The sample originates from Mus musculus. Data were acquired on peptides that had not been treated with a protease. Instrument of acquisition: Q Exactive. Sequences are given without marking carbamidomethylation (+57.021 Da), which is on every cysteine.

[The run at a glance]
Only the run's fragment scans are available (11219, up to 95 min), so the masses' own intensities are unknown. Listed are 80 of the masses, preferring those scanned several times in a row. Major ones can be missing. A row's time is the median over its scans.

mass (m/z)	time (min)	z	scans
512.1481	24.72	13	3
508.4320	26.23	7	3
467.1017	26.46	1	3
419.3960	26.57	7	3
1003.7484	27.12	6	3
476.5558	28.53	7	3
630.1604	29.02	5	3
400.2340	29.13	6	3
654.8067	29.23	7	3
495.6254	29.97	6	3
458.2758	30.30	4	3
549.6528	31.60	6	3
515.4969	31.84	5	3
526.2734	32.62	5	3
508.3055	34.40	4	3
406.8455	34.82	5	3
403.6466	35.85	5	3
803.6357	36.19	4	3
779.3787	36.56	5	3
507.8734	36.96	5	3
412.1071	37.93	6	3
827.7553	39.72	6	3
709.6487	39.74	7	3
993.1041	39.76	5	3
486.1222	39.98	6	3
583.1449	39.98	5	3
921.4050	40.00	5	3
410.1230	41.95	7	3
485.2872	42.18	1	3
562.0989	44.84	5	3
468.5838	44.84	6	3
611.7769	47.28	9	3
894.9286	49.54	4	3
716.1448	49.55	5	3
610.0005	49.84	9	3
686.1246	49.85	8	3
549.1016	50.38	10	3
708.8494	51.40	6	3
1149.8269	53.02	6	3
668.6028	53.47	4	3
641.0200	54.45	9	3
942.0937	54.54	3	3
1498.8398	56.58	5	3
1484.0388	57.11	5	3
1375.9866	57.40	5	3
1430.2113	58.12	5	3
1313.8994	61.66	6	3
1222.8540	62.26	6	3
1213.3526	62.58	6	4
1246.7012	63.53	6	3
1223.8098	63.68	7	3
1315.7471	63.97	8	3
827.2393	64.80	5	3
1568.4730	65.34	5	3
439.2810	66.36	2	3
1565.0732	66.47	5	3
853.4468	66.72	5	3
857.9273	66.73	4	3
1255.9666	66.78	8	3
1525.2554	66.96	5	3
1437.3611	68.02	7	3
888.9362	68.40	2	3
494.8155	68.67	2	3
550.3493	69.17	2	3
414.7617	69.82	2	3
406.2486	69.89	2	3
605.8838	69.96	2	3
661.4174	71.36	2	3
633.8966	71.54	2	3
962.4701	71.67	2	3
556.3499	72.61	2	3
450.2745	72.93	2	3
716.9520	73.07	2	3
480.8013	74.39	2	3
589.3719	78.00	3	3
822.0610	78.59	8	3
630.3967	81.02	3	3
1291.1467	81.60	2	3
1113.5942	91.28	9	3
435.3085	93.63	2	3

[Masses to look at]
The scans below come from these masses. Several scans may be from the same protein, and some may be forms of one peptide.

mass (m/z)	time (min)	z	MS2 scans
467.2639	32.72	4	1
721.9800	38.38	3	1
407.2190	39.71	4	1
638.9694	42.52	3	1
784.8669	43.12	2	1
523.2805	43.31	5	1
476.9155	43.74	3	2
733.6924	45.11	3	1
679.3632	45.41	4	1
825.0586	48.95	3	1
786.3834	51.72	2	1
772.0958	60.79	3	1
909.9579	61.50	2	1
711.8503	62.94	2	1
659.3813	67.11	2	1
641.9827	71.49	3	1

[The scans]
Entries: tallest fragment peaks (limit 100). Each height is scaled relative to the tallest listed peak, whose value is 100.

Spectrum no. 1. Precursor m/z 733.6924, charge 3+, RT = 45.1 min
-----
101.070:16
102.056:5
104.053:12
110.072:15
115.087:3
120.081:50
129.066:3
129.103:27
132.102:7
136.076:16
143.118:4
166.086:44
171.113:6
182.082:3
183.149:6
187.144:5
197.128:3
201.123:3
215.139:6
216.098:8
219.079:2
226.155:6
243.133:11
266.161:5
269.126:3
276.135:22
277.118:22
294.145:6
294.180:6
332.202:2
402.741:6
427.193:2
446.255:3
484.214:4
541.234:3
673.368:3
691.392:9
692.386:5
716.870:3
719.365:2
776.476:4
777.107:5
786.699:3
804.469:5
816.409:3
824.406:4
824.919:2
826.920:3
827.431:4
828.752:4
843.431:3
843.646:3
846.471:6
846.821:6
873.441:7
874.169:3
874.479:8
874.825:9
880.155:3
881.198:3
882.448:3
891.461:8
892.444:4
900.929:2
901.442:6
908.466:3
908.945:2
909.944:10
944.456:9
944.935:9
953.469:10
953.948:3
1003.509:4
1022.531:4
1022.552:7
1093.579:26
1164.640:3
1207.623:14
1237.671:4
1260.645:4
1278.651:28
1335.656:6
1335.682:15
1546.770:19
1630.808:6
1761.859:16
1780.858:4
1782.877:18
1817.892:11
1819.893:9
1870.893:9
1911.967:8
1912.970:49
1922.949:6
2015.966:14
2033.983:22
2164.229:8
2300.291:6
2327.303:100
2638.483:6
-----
Matched peaks:
y1 166.09
y2 294.15
b2 266.16
b7 691.39
b8 804.47
b8^2 402.74
b9^2 446.26
b10 1022.55
b11 1093.58
b12 1207.62
b13 1278.65
b14 1335.68
b15^2 716.87
b16 1546.77
b17^2 824.41
b18 1761.86
b19^2 909.94
b20^2 953.47
b21 2033.98
y2-H2O 276.14
y2-NH3 277.12
b7-H2O 673.37
b9-NH3 874.48
b13-H2O 1260.65
b17-NH3 1630.81
b19-H2O^2 900.93
b19-NH3^2 901.44
b20-H2O^2 944.46
b20-NH3^2 944.94
b21-H2O 2015.97
a8 776.48
internal-AG 129.07
internal-GI-CO 143.12
internal-GI 171.11
internal-LS 201.12
internal-NT 216.10
internal-SM 219.08
internal-GPN 269.13
internal-PNTN 427.19
internal-PNTNG 484.21
imm(Q) 101.07
imm(M) 104.05
imm(H) 110.07
imm(F) 120.08
Peptide: KHTGPGILSMANAGPNTNGSQF (prob. 0.99)
From: Peptidyl-prolyl cis-trans isomerase A (Ppia, P17742)

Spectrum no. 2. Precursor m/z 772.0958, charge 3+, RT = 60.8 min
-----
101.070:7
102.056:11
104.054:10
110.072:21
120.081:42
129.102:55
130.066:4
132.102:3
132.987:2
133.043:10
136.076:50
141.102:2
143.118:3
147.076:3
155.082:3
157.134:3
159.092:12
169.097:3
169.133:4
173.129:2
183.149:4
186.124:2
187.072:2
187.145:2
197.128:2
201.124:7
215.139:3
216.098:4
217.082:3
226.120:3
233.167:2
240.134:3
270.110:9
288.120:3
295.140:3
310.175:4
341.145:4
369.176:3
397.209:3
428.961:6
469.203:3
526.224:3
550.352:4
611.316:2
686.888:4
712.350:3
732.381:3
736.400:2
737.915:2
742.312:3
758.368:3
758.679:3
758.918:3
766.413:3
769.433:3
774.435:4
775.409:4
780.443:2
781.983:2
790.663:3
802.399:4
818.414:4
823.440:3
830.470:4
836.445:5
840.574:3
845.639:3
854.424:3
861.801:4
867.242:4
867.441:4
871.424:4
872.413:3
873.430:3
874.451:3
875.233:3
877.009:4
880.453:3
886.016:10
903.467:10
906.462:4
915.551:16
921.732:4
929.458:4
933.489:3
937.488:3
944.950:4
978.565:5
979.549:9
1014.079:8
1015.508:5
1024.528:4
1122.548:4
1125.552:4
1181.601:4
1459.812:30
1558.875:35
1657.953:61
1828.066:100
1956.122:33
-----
Matched peaks:
y1 132.10
y10^2 550.35
y13^2 686.89
y14 1459.81
y15 1558.88
y16 1657.95
y17^2 886.02
y18 1828.07
y19 1956.12
y19^2 978.57
y20^2 1014.08
b2 187.07
b3 288.12
y2-H2O 201.12
y17-H2O^2 877.01
b3-H2O 270.11
b4-H2O 341.15
b5-H2O 469.20
b6-H2O 526.22
a1 102.06
precursor-NH3^3 766.41
internal-TI-CO 187.15
internal-TI-H2O 197.13
internal-TI 215.14
imm(Q) 101.07
Peptide: EGTAQGLVVSTGDRTIIGRIASL (prob. 0.99)
From: Potassium-transporting ATPase alpha chain 1 (Atp4a, Q64436)

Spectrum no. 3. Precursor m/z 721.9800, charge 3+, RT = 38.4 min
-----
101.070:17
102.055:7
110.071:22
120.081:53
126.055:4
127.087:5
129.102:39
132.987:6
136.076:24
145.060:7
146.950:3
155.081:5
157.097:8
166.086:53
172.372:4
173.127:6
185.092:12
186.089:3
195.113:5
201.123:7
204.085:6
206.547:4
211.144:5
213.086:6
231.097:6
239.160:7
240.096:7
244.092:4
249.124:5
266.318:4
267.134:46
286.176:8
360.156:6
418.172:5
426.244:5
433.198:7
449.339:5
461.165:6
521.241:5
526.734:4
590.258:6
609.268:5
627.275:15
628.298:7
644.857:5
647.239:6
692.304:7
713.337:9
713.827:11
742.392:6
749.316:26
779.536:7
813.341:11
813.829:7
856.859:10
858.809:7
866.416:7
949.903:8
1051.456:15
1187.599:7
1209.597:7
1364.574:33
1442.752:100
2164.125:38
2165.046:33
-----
Matched peaks:
y1 166.09
y2 267.13
b7^2 433.20
b9 1051.46
b11^2 627.28
b13^2 749.32
b14^2 813.34
b15^2 856.86
y2-H2O 249.12
y5-H2O 521.24
b5-H2O 609.27
b12-H2O 1364.57
imm(Q) 101.07
imm(E) 102.06
imm(H) 110.07
imm(F) 120.08
Peptide: FDNHIHTADTTEDQSGQTF (prob. 0.90)
From: Potassium-transporting ATPase alpha chain 1 (Atp4a, Q64436)

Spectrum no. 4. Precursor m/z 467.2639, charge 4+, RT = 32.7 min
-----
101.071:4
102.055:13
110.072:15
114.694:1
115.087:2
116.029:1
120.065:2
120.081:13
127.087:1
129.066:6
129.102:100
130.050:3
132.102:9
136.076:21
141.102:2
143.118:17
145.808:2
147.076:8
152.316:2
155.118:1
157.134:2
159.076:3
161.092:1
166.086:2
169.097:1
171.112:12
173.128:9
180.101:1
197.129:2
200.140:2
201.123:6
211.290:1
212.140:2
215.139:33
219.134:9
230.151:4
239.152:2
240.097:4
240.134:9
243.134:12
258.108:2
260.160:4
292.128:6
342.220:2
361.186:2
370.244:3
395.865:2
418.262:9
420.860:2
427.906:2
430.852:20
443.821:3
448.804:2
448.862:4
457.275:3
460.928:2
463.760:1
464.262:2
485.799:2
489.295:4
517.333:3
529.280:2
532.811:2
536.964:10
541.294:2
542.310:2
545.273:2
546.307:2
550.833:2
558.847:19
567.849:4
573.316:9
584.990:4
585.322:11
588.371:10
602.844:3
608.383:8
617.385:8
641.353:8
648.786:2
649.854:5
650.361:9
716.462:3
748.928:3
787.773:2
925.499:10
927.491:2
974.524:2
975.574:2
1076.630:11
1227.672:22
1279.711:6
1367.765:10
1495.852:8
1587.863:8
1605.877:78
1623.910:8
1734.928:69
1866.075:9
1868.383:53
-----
Matched peaks:
y1 132.10
y2 219.13
y4 418.26
y6 588.37
y7 716.46
y10 975.57
y11 1076.63
y12^2 602.84
y13 1367.77
y14 1495.85
y15 1623.91
y16^3 584.99
b2 243.13
b16 1734.93
y2-H2O 201.12
y15-H2O 1605.88
a2 215.14
internal-GLKA 370.24
imm(Q) 101.07
imm(E) 102.06
imm(Y) 136.08
Peptide: LEQKYQTSATKGLKASL (prob. 0.99)
From: Potassium-transporting ATPase alpha chain 1 (Atp4a, Q64436)

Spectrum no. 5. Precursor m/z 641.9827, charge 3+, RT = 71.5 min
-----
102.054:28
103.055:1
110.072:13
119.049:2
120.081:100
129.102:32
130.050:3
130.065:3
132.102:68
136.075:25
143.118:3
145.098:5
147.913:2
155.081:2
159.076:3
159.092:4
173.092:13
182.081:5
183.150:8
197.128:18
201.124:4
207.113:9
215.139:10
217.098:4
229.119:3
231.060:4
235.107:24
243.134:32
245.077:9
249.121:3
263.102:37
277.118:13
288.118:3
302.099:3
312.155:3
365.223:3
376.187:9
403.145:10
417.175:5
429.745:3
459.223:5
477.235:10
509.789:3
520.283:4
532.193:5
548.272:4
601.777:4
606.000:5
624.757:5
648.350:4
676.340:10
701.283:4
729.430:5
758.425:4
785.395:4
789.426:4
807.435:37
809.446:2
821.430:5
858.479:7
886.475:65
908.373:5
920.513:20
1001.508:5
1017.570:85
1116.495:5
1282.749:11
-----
Matched peaks:
y1 132.10
y7 807.44
y8 920.51
y9 1017.57
b2 263.10
b3 376.19
b4 477.24
b5 548.27
y2-H2O 243.13
y7-H2O 789.43
b4-H2O 459.22
a2 235.11
internal-TA-CO 145.10
internal-TA-H2O 155.08
internal-TA 173.09
internal-IT-H2O 197.13
internal-DI-CO 201.12
internal-IT 215.14
internal-DI 229.12
internal-DD 231.06
internal-DE 245.08
internal-FE-CO 249.12
internal-FE 277.12
internal-TAD 288.12
internal-ADD 302.10
internal-TADD 403.15
imm(E) 102.05
imm(F) 120.08
Peptide: FDITADDEPLGRVSFEL (prob. 0.99)
From: Peptidyl-prolyl cis-trans isomerase A (Ppia, P17742)

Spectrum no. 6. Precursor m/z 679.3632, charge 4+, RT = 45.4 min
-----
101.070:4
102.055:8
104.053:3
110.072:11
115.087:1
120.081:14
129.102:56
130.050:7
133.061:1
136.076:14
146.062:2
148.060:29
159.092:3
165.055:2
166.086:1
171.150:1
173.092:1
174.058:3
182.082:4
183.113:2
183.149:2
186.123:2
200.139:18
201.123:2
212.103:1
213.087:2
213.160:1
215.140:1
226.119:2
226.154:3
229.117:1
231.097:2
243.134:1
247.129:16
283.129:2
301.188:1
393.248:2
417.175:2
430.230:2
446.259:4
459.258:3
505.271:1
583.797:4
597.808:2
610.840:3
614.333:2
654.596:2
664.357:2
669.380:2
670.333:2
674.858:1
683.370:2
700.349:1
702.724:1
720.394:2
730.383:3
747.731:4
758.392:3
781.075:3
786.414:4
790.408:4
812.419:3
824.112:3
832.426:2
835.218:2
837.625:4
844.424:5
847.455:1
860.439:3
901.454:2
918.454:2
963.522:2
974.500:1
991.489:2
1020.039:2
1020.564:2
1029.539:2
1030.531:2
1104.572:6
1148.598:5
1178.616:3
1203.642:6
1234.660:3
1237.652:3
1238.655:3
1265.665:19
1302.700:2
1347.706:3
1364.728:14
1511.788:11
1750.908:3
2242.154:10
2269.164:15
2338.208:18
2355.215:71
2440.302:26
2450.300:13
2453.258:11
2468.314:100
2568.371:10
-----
Matched peaks:
y1 148.06
y2 247.13
y11 1203.64
b2 200.14
b3 301.19
b4 430.23
b7 844.42
b9 1029.54
b10^2 583.80
b11 1265.67
b12 1364.73
b13 1511.79
b20^3 747.73
b21 2355.22
b22 2468.31
b22^2 1234.66
y1-H2O 130.05
y2-H2O 229.12
b2-NH3 183.11
b12-NH3 1347.71
b21-NH3 2338.21
b22-H2O 2450.30
precursor-H2O^4 674.86
internal-GK 186.12
internal-TE-H2O 213.09
internal-IV 213.16
internal-TE 231.10
internal-TEW 417.18
imm(E) 102.06
imm(M) 104.05
imm(H) 110.07
imm(F) 120.08
imm(W) 159.09
Peptide: AKTEWLDGKHVVFGKVKEGMNIVE (prob. 0.98)
From: Peptidyl-prolyl cis-trans isomerase A (Ppia, P17742)

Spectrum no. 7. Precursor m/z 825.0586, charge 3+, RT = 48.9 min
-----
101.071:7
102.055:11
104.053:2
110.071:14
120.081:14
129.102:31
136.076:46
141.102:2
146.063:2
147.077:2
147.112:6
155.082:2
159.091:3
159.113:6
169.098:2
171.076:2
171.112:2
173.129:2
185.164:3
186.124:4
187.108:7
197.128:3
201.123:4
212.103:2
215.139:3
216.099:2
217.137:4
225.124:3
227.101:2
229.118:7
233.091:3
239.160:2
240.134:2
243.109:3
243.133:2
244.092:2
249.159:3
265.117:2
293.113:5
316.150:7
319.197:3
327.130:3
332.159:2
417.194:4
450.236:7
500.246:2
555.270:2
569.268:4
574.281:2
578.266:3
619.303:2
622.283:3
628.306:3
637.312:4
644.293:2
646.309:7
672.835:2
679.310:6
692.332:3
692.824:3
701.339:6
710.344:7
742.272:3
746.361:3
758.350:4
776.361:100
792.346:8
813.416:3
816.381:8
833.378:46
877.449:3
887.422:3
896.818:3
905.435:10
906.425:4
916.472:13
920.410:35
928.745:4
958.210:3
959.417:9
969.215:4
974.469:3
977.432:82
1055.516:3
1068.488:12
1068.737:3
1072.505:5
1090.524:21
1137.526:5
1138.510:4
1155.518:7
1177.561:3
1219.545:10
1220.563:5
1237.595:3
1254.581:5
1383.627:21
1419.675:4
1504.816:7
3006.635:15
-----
Matched peaks:
y1 147.11
y3 319.20
y4 450.24
y6 622.28
y7 679.31
y8 776.36
y9 833.38
y9^2 417.19
y10 920.41
y11 977.43
y12 1090.52
y13 1219.55
b2 186.12
b5 500.25
b6^2 332.16
b7 792.35
b8 905.44
b9 1068.49
b10 1155.52
b10^2 578.27
b11 1254.58
b12 1383.63
b12^2 692.33
y1-H2O 129.10
y2-NH3 201.12
y8-H2O 758.35
y11-H2O 959.42
y12-H2O 1072.51
b2-NH3 169.10
b3-NH3 240.13
b3-H2O^2 120.08
b8-H2O 887.42
b10-H2O 1137.53
b10-NH3 1138.51
b10-H2O^2 569.27
internal-GP 155.08
internal-SV-CO 159.11
internal-LG 171.11
internal-SV 187.11
internal-GPG 212.10
internal-EL-CO 215.14
internal-EN-CO 216.10
internal-EL-H2O 225.12
internal-VE 229.12
internal-EL 243.13
internal-EN 244.09
internal-YE-CO 265.12
internal-YE 293.11
internal-SVE 316.15
internal-PGGD 327.13
imm(E) 102.06
imm(M) 104.05
imm(Y) 136.08
Peptide: GKAENYELYSVELGSGPGGDMTAK (prob. 0.99)
From: Potassium-transporting ATPase alpha chain 1 (Atp4a, Q64436)

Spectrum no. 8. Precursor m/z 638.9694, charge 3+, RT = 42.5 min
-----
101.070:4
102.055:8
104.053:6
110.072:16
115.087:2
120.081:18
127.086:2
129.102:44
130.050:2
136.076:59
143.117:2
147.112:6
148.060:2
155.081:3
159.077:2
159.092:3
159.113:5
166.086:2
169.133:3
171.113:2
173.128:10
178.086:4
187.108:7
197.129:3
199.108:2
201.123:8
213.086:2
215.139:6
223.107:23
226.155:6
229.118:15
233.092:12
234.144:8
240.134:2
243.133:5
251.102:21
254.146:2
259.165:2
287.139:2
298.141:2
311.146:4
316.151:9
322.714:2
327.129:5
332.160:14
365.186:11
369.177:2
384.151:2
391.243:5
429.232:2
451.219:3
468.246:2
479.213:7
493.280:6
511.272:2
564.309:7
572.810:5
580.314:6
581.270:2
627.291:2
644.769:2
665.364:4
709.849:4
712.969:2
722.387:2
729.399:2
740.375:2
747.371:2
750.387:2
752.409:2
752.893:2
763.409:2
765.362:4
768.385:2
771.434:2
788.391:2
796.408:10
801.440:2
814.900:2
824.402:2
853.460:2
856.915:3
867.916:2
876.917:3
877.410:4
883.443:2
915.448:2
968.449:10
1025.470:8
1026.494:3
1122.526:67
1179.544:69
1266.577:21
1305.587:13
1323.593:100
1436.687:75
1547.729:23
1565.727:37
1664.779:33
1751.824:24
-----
Matched peaks:
y1 147.11
y2 234.14
y3 365.19
y4 493.28
y5 564.31
y6 665.36
y7 796.41
y9 968.45
y10 1025.47
y11 1122.53
y12 1179.54
y13 1266.58
y14 1323.59
y15 1436.69
y16 1565.73
y17 1664.78
y18 1751.82
b2 251.10
b4 479.21
y1-H2O 129.10
y12-H2O^2 581.27
y14-H2O 1305.59
y15-H2O^2 709.85
y16-H2O 1547.73
b2-H2O 233.09
b3-H2O 332.16
a2 223.11
a4 451.22
internal-GP-CO 127.09
internal-LG-CO 143.12
internal-GP 155.08
internal-SV-CO 159.11
internal-LG 171.11
internal-SV 187.11
internal-VE-CO 201.12
internal-EL-CO 215.14
internal-VE 229.12
internal-EL 243.13
internal-SVE-H2O 298.14
internal-SVE 316.15
internal-PGGD 327.13
internal-SVEL 429.23
imm(E) 102.06
imm(M) 104.05
imm(Y) 136.08
Peptide: YSVELGSGPGGDMTAKMSK (prob. 0.99)
From: Potassium-transporting ATPase alpha chain 1 (Atp4a, Q64436)

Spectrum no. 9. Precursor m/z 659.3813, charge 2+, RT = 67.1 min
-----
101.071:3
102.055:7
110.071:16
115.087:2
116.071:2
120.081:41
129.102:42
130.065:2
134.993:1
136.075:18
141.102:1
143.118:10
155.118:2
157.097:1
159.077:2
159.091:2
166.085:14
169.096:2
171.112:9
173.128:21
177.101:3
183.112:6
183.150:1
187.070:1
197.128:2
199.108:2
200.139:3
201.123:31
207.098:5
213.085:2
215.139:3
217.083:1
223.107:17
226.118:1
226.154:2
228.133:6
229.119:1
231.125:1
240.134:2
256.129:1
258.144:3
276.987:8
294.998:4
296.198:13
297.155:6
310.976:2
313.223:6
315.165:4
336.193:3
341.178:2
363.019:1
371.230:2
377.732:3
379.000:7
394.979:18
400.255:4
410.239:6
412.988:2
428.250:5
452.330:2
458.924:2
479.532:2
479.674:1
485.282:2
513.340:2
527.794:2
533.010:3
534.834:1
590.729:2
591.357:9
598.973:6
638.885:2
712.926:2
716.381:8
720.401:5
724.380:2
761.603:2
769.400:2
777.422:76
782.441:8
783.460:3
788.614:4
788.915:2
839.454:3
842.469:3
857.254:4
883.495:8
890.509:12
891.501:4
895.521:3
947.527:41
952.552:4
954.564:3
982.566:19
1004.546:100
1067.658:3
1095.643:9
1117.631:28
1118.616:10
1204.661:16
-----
Matched peaks:
y1 166.09
y2 223.11
y3 336.19
y5 591.36
y6 720.40
y7 777.42
y8 890.51
y9 947.53
y10 1004.55
y11 1117.63
y12 1204.66
b2 201.12
b4 371.23
b5 428.25
b9 883.50
b10 982.57
b11 1095.64
b2-H2O 183.11
b3-H2O 296.20
b5-H2O 410.24
a2 173.13
a5 400.26
a10 954.56
a11 1067.66
internal-LG-CO 143.12
internal-GE-CO 159.08
internal-LG 171.11
internal-GE 187.07
internal-LGG 228.13
internal-SLG-H2O 240.13
internal-SLG 258.14
internal-SLGG 315.17
imm(E) 102.06
imm(F) 120.08
Peptide: LSLGGLGERVLGF (prob. 0.99)
From: Potassium-transporting ATPase alpha chain 1 (Atp4a, Q64436)

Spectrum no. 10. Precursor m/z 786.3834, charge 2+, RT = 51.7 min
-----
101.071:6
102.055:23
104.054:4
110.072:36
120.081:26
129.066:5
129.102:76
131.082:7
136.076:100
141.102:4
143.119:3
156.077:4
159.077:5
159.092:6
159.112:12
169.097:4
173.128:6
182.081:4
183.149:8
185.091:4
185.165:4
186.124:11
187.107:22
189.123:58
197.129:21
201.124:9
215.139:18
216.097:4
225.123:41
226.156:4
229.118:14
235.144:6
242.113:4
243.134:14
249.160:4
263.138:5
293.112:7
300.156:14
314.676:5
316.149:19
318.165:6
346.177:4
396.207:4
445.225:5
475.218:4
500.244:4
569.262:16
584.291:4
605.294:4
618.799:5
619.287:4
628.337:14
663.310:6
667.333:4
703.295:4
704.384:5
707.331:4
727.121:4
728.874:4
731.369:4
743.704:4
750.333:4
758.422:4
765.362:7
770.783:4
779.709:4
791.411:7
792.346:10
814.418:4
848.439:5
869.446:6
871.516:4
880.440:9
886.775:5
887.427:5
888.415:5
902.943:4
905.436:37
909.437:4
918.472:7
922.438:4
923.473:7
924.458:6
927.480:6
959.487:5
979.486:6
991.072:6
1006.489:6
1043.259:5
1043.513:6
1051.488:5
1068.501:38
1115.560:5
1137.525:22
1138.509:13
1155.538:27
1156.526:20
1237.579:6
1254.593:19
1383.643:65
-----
Against scan 7, this peptide measures about 901.40 Da lighter. Recurring here: that scan's b2, b5, b7, b8, b9, b10, b11 and b12. Moved by the same mass: that scan's y12 to 189.12 (y2 here).
Matched peaks:
y2 189.12
y3 318.17
y6 667.33
b2 186.12
b5 500.24
b6 663.31
b7 792.35
b8 905.44
b9 1068.50
b10 1155.54
b11 1254.59
b12 1383.64
y3-H2O 300.16
b2-NH3 169.10
b8-H2O 887.43
b8-NH3 888.42
b10-H2O 1137.53
b10-NH3 1138.51
b10-H2O^2 569.26
b11-NH3 1237.58
b11-H2O^2 618.80
b11-NH3^2 619.29
internal-SV-CO 159.11
internal-SV 187.11
internal-VE-CO 201.12
internal-EL-CO 215.14
internal-EL-H2O 225.12
internal-VE 229.12
internal-EL 243.13
internal-YE 293.11
internal-SVE 316.15
imm(E) 102.06
imm(Y) 136.08
Peptide: GKAENYELYSVELG (prob. 0.98)
From: Potassium-transporting ATPase alpha chain 1 (Atp4a, Q64436)

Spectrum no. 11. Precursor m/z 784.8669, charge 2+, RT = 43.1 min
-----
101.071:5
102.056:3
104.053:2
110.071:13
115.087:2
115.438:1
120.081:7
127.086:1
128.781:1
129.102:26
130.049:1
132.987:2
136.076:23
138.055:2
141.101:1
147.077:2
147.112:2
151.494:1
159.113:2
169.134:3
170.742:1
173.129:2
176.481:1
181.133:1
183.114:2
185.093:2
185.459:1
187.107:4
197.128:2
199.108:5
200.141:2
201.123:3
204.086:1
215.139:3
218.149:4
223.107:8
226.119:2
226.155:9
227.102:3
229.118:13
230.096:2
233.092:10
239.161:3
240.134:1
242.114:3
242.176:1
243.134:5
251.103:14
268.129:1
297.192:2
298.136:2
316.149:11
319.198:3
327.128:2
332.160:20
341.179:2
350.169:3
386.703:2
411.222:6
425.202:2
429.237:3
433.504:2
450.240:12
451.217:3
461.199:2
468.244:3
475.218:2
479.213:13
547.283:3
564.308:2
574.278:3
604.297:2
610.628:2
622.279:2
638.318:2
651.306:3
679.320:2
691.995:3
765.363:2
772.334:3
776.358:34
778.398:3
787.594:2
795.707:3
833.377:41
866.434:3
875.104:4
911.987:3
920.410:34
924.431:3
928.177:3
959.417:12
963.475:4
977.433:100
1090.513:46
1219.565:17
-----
Relative to scan 8, this peptide measures about 346.17 Da lighter. Shared peaks include scan 8's b2, b4 and y1. Shifted by that mass: that scan's y6 to 319.20 (y3 here), y7 to 450.24 (y4 here), y9 to 622.28 (y6 here), y11 to 776.36 (y8 here), y12 to 833.38 (y9 here).
Matched peaks:
y1 147.11
y2 218.15
y3 319.20
y4 450.24
y6 622.28
y8 776.36
y9 833.38
y10 920.41
y11 977.43
y12 1090.51
y13 1219.57
b2 251.10
b3 350.17
b4 479.21
y1-H2O 129.10
y2-NH3 201.12
y11-H2O 959.42
y14-NH3^2 651.31
b2-H2O 233.09
b3-H2O 332.16
b4-H2O 461.20
b5-H2O 574.28
a2 223.11
a4 451.22
internal-SV-CO 159.11
internal-SV 187.11
internal-EL-CO 215.14
internal-VE 229.12
internal-SGP 242.11
internal-EL 243.13
internal-SVE 316.15
internal-PGGD 327.13
imm(E) 102.06
imm(M) 104.05
imm(Y) 136.08
Peptide: YSVELGSGPGGDMTAK (prob. 0.99)
From: Potassium-transporting ATPase alpha chain 1 (Atp4a, Q64436)

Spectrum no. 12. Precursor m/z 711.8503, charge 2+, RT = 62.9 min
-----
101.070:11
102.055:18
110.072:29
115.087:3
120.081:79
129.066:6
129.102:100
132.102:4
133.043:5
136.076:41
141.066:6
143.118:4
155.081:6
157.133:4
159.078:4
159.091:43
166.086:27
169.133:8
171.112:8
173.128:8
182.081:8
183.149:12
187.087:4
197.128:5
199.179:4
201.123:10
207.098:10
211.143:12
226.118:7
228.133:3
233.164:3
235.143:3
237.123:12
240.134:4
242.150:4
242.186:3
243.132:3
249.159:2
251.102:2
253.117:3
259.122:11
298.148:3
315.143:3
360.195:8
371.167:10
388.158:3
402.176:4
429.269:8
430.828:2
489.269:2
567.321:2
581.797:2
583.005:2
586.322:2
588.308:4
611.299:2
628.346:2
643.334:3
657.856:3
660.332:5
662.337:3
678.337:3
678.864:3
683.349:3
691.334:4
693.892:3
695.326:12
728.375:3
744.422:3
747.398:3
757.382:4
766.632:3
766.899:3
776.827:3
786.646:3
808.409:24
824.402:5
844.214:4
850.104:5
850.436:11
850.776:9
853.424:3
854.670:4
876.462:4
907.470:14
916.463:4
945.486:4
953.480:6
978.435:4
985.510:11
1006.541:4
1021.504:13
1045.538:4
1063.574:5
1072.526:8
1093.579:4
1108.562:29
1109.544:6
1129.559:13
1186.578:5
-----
Matched peaks:
y1 166.09
y2 237.12
y7 695.33
y8 808.41
y9 907.47
y11 1108.56
y13^2 683.35
b2 129.07
b3 315.14
b4 402.18
b7 728.38
b10 1072.53
b11 1129.56
b12 1186.58
a2 101.07
internal-WSN 388.16
imm(F) 120.08
imm(W) 159.09
Peptide: GAWSNVLRGMGGAF (prob. 0.99)
From: ADP/ATP translocase 2 (Slc25a5, P51881) (or a close relative)

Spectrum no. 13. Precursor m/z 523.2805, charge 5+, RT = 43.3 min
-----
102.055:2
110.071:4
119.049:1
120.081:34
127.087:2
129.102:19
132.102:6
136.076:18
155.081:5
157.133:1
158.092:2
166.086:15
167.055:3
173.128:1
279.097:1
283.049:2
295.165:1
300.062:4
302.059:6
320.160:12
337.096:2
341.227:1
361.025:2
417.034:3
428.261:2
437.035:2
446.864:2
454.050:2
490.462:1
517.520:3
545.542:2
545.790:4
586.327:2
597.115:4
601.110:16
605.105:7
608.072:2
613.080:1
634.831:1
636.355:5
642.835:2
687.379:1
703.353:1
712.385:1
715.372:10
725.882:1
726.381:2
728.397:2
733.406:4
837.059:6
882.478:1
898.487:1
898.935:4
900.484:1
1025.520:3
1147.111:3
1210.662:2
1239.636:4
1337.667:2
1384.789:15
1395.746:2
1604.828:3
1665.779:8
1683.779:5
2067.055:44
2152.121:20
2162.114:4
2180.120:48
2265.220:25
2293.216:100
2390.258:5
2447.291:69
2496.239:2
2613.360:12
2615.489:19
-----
Matched peaks:
y1 166.09
y3 320.16
b3 341.23
b4 428.26
b6 586.33
b7 715.37
b9 900.48
b13 1395.75
b19 2067.06
b20 2180.12
b21 2293.22
b21^2 1147.11
b22 2390.26
b23 2447.29
b9-H2O 882.48
b19-NH3^2 1025.52
b20-H2O 2162.11
a7 687.38
a21 2265.22
internal-PG-CO 127.09
internal-PG 155.08
imm(E) 102.06
imm(H) 110.07
imm(F) 120.08
imm(Y) 136.08
Peptide: RALSTGEKGFGYKGSSFHRIIPGF (prob. 0.90)
From: Peptidyl-prolyl cis-trans isomerase A (Ppia, P17742)

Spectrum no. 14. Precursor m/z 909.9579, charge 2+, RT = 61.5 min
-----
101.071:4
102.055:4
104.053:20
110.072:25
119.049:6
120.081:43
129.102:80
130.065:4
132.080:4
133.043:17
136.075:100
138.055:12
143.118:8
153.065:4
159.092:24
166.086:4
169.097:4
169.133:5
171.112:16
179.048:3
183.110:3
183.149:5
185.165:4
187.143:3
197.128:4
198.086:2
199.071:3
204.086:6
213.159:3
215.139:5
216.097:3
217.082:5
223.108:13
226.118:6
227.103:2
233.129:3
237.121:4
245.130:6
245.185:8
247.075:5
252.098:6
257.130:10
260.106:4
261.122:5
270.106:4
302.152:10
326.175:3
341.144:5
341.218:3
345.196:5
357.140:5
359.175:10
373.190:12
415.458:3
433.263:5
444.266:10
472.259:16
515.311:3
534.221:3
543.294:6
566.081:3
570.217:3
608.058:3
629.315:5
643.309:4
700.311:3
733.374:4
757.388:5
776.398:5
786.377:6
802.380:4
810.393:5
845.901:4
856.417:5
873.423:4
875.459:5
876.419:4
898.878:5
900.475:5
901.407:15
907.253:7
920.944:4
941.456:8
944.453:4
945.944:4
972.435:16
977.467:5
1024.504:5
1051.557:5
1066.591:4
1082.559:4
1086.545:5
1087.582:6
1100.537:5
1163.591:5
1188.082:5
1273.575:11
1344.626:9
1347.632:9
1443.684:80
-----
Matched peaks:
y2 245.19
y8 875.46
y14 1347.63
b2 171.11
b3 302.15
b4 359.18
b5 472.26
b6 543.29
b9 802.38
b10 873.42
b11 944.45
b14^2 629.32
b16 1443.68
a2 143.12
a5 444.27
internal-AGS-H2O 198.09
internal-AGS 216.10
internal-AMG 260.11
internal-AMGI 373.19
imm(M) 104.05
Peptide: VAMGIAGSDAAKNAADMIL (prob. 0.99)
From: Potassium-transporting ATPase alpha chain 1 (Atp4a, Q64436)

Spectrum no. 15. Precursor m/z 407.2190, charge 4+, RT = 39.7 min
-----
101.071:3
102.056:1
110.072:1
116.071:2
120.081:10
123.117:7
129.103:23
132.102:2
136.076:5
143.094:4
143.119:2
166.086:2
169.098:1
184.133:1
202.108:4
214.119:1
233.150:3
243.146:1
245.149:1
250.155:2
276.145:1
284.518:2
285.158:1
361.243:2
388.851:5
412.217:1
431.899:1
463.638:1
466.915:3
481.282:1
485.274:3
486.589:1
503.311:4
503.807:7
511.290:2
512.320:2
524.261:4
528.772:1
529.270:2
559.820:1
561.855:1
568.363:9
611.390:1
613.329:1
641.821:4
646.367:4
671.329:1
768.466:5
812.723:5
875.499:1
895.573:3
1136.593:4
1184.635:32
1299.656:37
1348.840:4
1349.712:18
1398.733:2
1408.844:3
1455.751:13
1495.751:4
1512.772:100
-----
Matched peaks:
y3 524.26
y4 671.33
y7^2 528.77
y8 1184.64
y9 1299.66
y10 1398.73
y10^3 466.92
y11 1455.75
y12 1512.77
y9-NH3^2 641.82
y12-NH3 1495.75
a2 143.12
internal-GGV 214.12
imm(Q) 101.07
imm(F) 120.08
imm(Y) 136.08
Peptide: LGGVDKRTQFWRY (prob. 0.99)
From: ADP/ATP translocase 2 (Slc25a5, P51881)

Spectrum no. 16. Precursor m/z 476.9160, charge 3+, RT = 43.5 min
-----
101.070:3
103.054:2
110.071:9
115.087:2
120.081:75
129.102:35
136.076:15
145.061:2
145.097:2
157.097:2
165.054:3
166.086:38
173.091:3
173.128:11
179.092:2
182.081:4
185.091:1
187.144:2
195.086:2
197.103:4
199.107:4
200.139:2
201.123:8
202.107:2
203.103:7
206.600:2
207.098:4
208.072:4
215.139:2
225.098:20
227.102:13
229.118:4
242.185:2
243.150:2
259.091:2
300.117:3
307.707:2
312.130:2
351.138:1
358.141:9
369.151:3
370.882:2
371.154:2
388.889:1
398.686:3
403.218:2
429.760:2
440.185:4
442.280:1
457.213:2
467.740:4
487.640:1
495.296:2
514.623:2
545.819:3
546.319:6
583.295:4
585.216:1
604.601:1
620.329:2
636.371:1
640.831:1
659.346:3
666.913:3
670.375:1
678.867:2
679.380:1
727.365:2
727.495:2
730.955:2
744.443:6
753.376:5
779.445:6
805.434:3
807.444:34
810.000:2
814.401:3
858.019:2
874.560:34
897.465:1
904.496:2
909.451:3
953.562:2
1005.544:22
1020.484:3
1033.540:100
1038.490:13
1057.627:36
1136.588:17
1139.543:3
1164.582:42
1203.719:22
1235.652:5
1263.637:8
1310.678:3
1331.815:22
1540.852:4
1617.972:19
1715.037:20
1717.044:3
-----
Matched peaks:
y1 166.09
b2 229.12
b7 807.44
b8 904.50
b9 1033.54
b10 1164.58
b11 1263.64
a2 201.12
a7 779.45
a9 1005.54
a10 1136.59
a11 1235.65
internal-PEM 358.14
internal-PEMV 457.21
imm(H) 110.07
imm(F) 120.08
Peptide: VEALRTHPEMVF (prob. 0.98)
From: Potassium-transporting ATPase alpha chain 1 (Atp4a, Q64436)

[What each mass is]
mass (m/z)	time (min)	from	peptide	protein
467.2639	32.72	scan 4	LEQKYQTSATKGLKASL	Atp4a
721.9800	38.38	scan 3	FDNHIHTADTTEDQSGQTF	Atp4a
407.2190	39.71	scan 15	LGGVDKRTQFWRY	Slc25a5
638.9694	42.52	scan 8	YSVELGSGPGGDMTAKMSK	Atp4a
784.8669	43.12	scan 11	YSVELGSGPGGDMTAK	Atp4a
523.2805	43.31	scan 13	RALSTGEKGFGYKGSSFHRIIPGF	Ppia
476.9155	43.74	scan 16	VEALRTHPEMVF	Atp4a
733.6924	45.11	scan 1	KHTGPGILSMANAGPNTNGSQF	Ppia
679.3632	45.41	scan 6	AKTEWLDGKHVVFGKVKEGMNIVE	Ppia
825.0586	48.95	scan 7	GKAENYELYSVELGSGPGGDMTAK	Atp4a
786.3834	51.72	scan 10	GKAENYELYSVELG	Atp4a
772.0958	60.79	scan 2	EGTAQGLVVSTGDRTIIGRIASL	Atp4a
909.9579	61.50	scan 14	VAMGIAGSDAAKNAADMIL	Atp4a
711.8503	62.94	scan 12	GAWSNVLRGMGGAF	Slc25a5 (or a close relative)
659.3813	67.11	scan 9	LSLGGLGERVLGF	Atp4a
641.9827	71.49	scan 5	FDITADDEPLGRVSFEL	Ppia

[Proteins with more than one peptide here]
- Scans 1, 5, 6 and 13: 4 peptides of Peptidyl-prolyl cis-trans isomerase A (Ppia, P17742). These scans cover residues 8-24, 37-60, 91-112 and 117-140 of its 164 residues.
- Scans 2, 3, 4, 7, 8, 9, 10, 11, 14 and 16: 10 peptides of Potassium-transporting ATPase alpha chain 1 (Atp4a, Q64436). These scans cover residues 2-28, 61-77, 261-283, 403-421, 553-565, 689-700 and 742-760 of its 1034 residues.
- Scans 12 and 15: 2 peptides of ADP/ATP translocase 2 (Slc25a5, P51881). These scans cover residues 100-112 and 273-286 of its 298 residues. 1 of the peptides could also come from a close relative.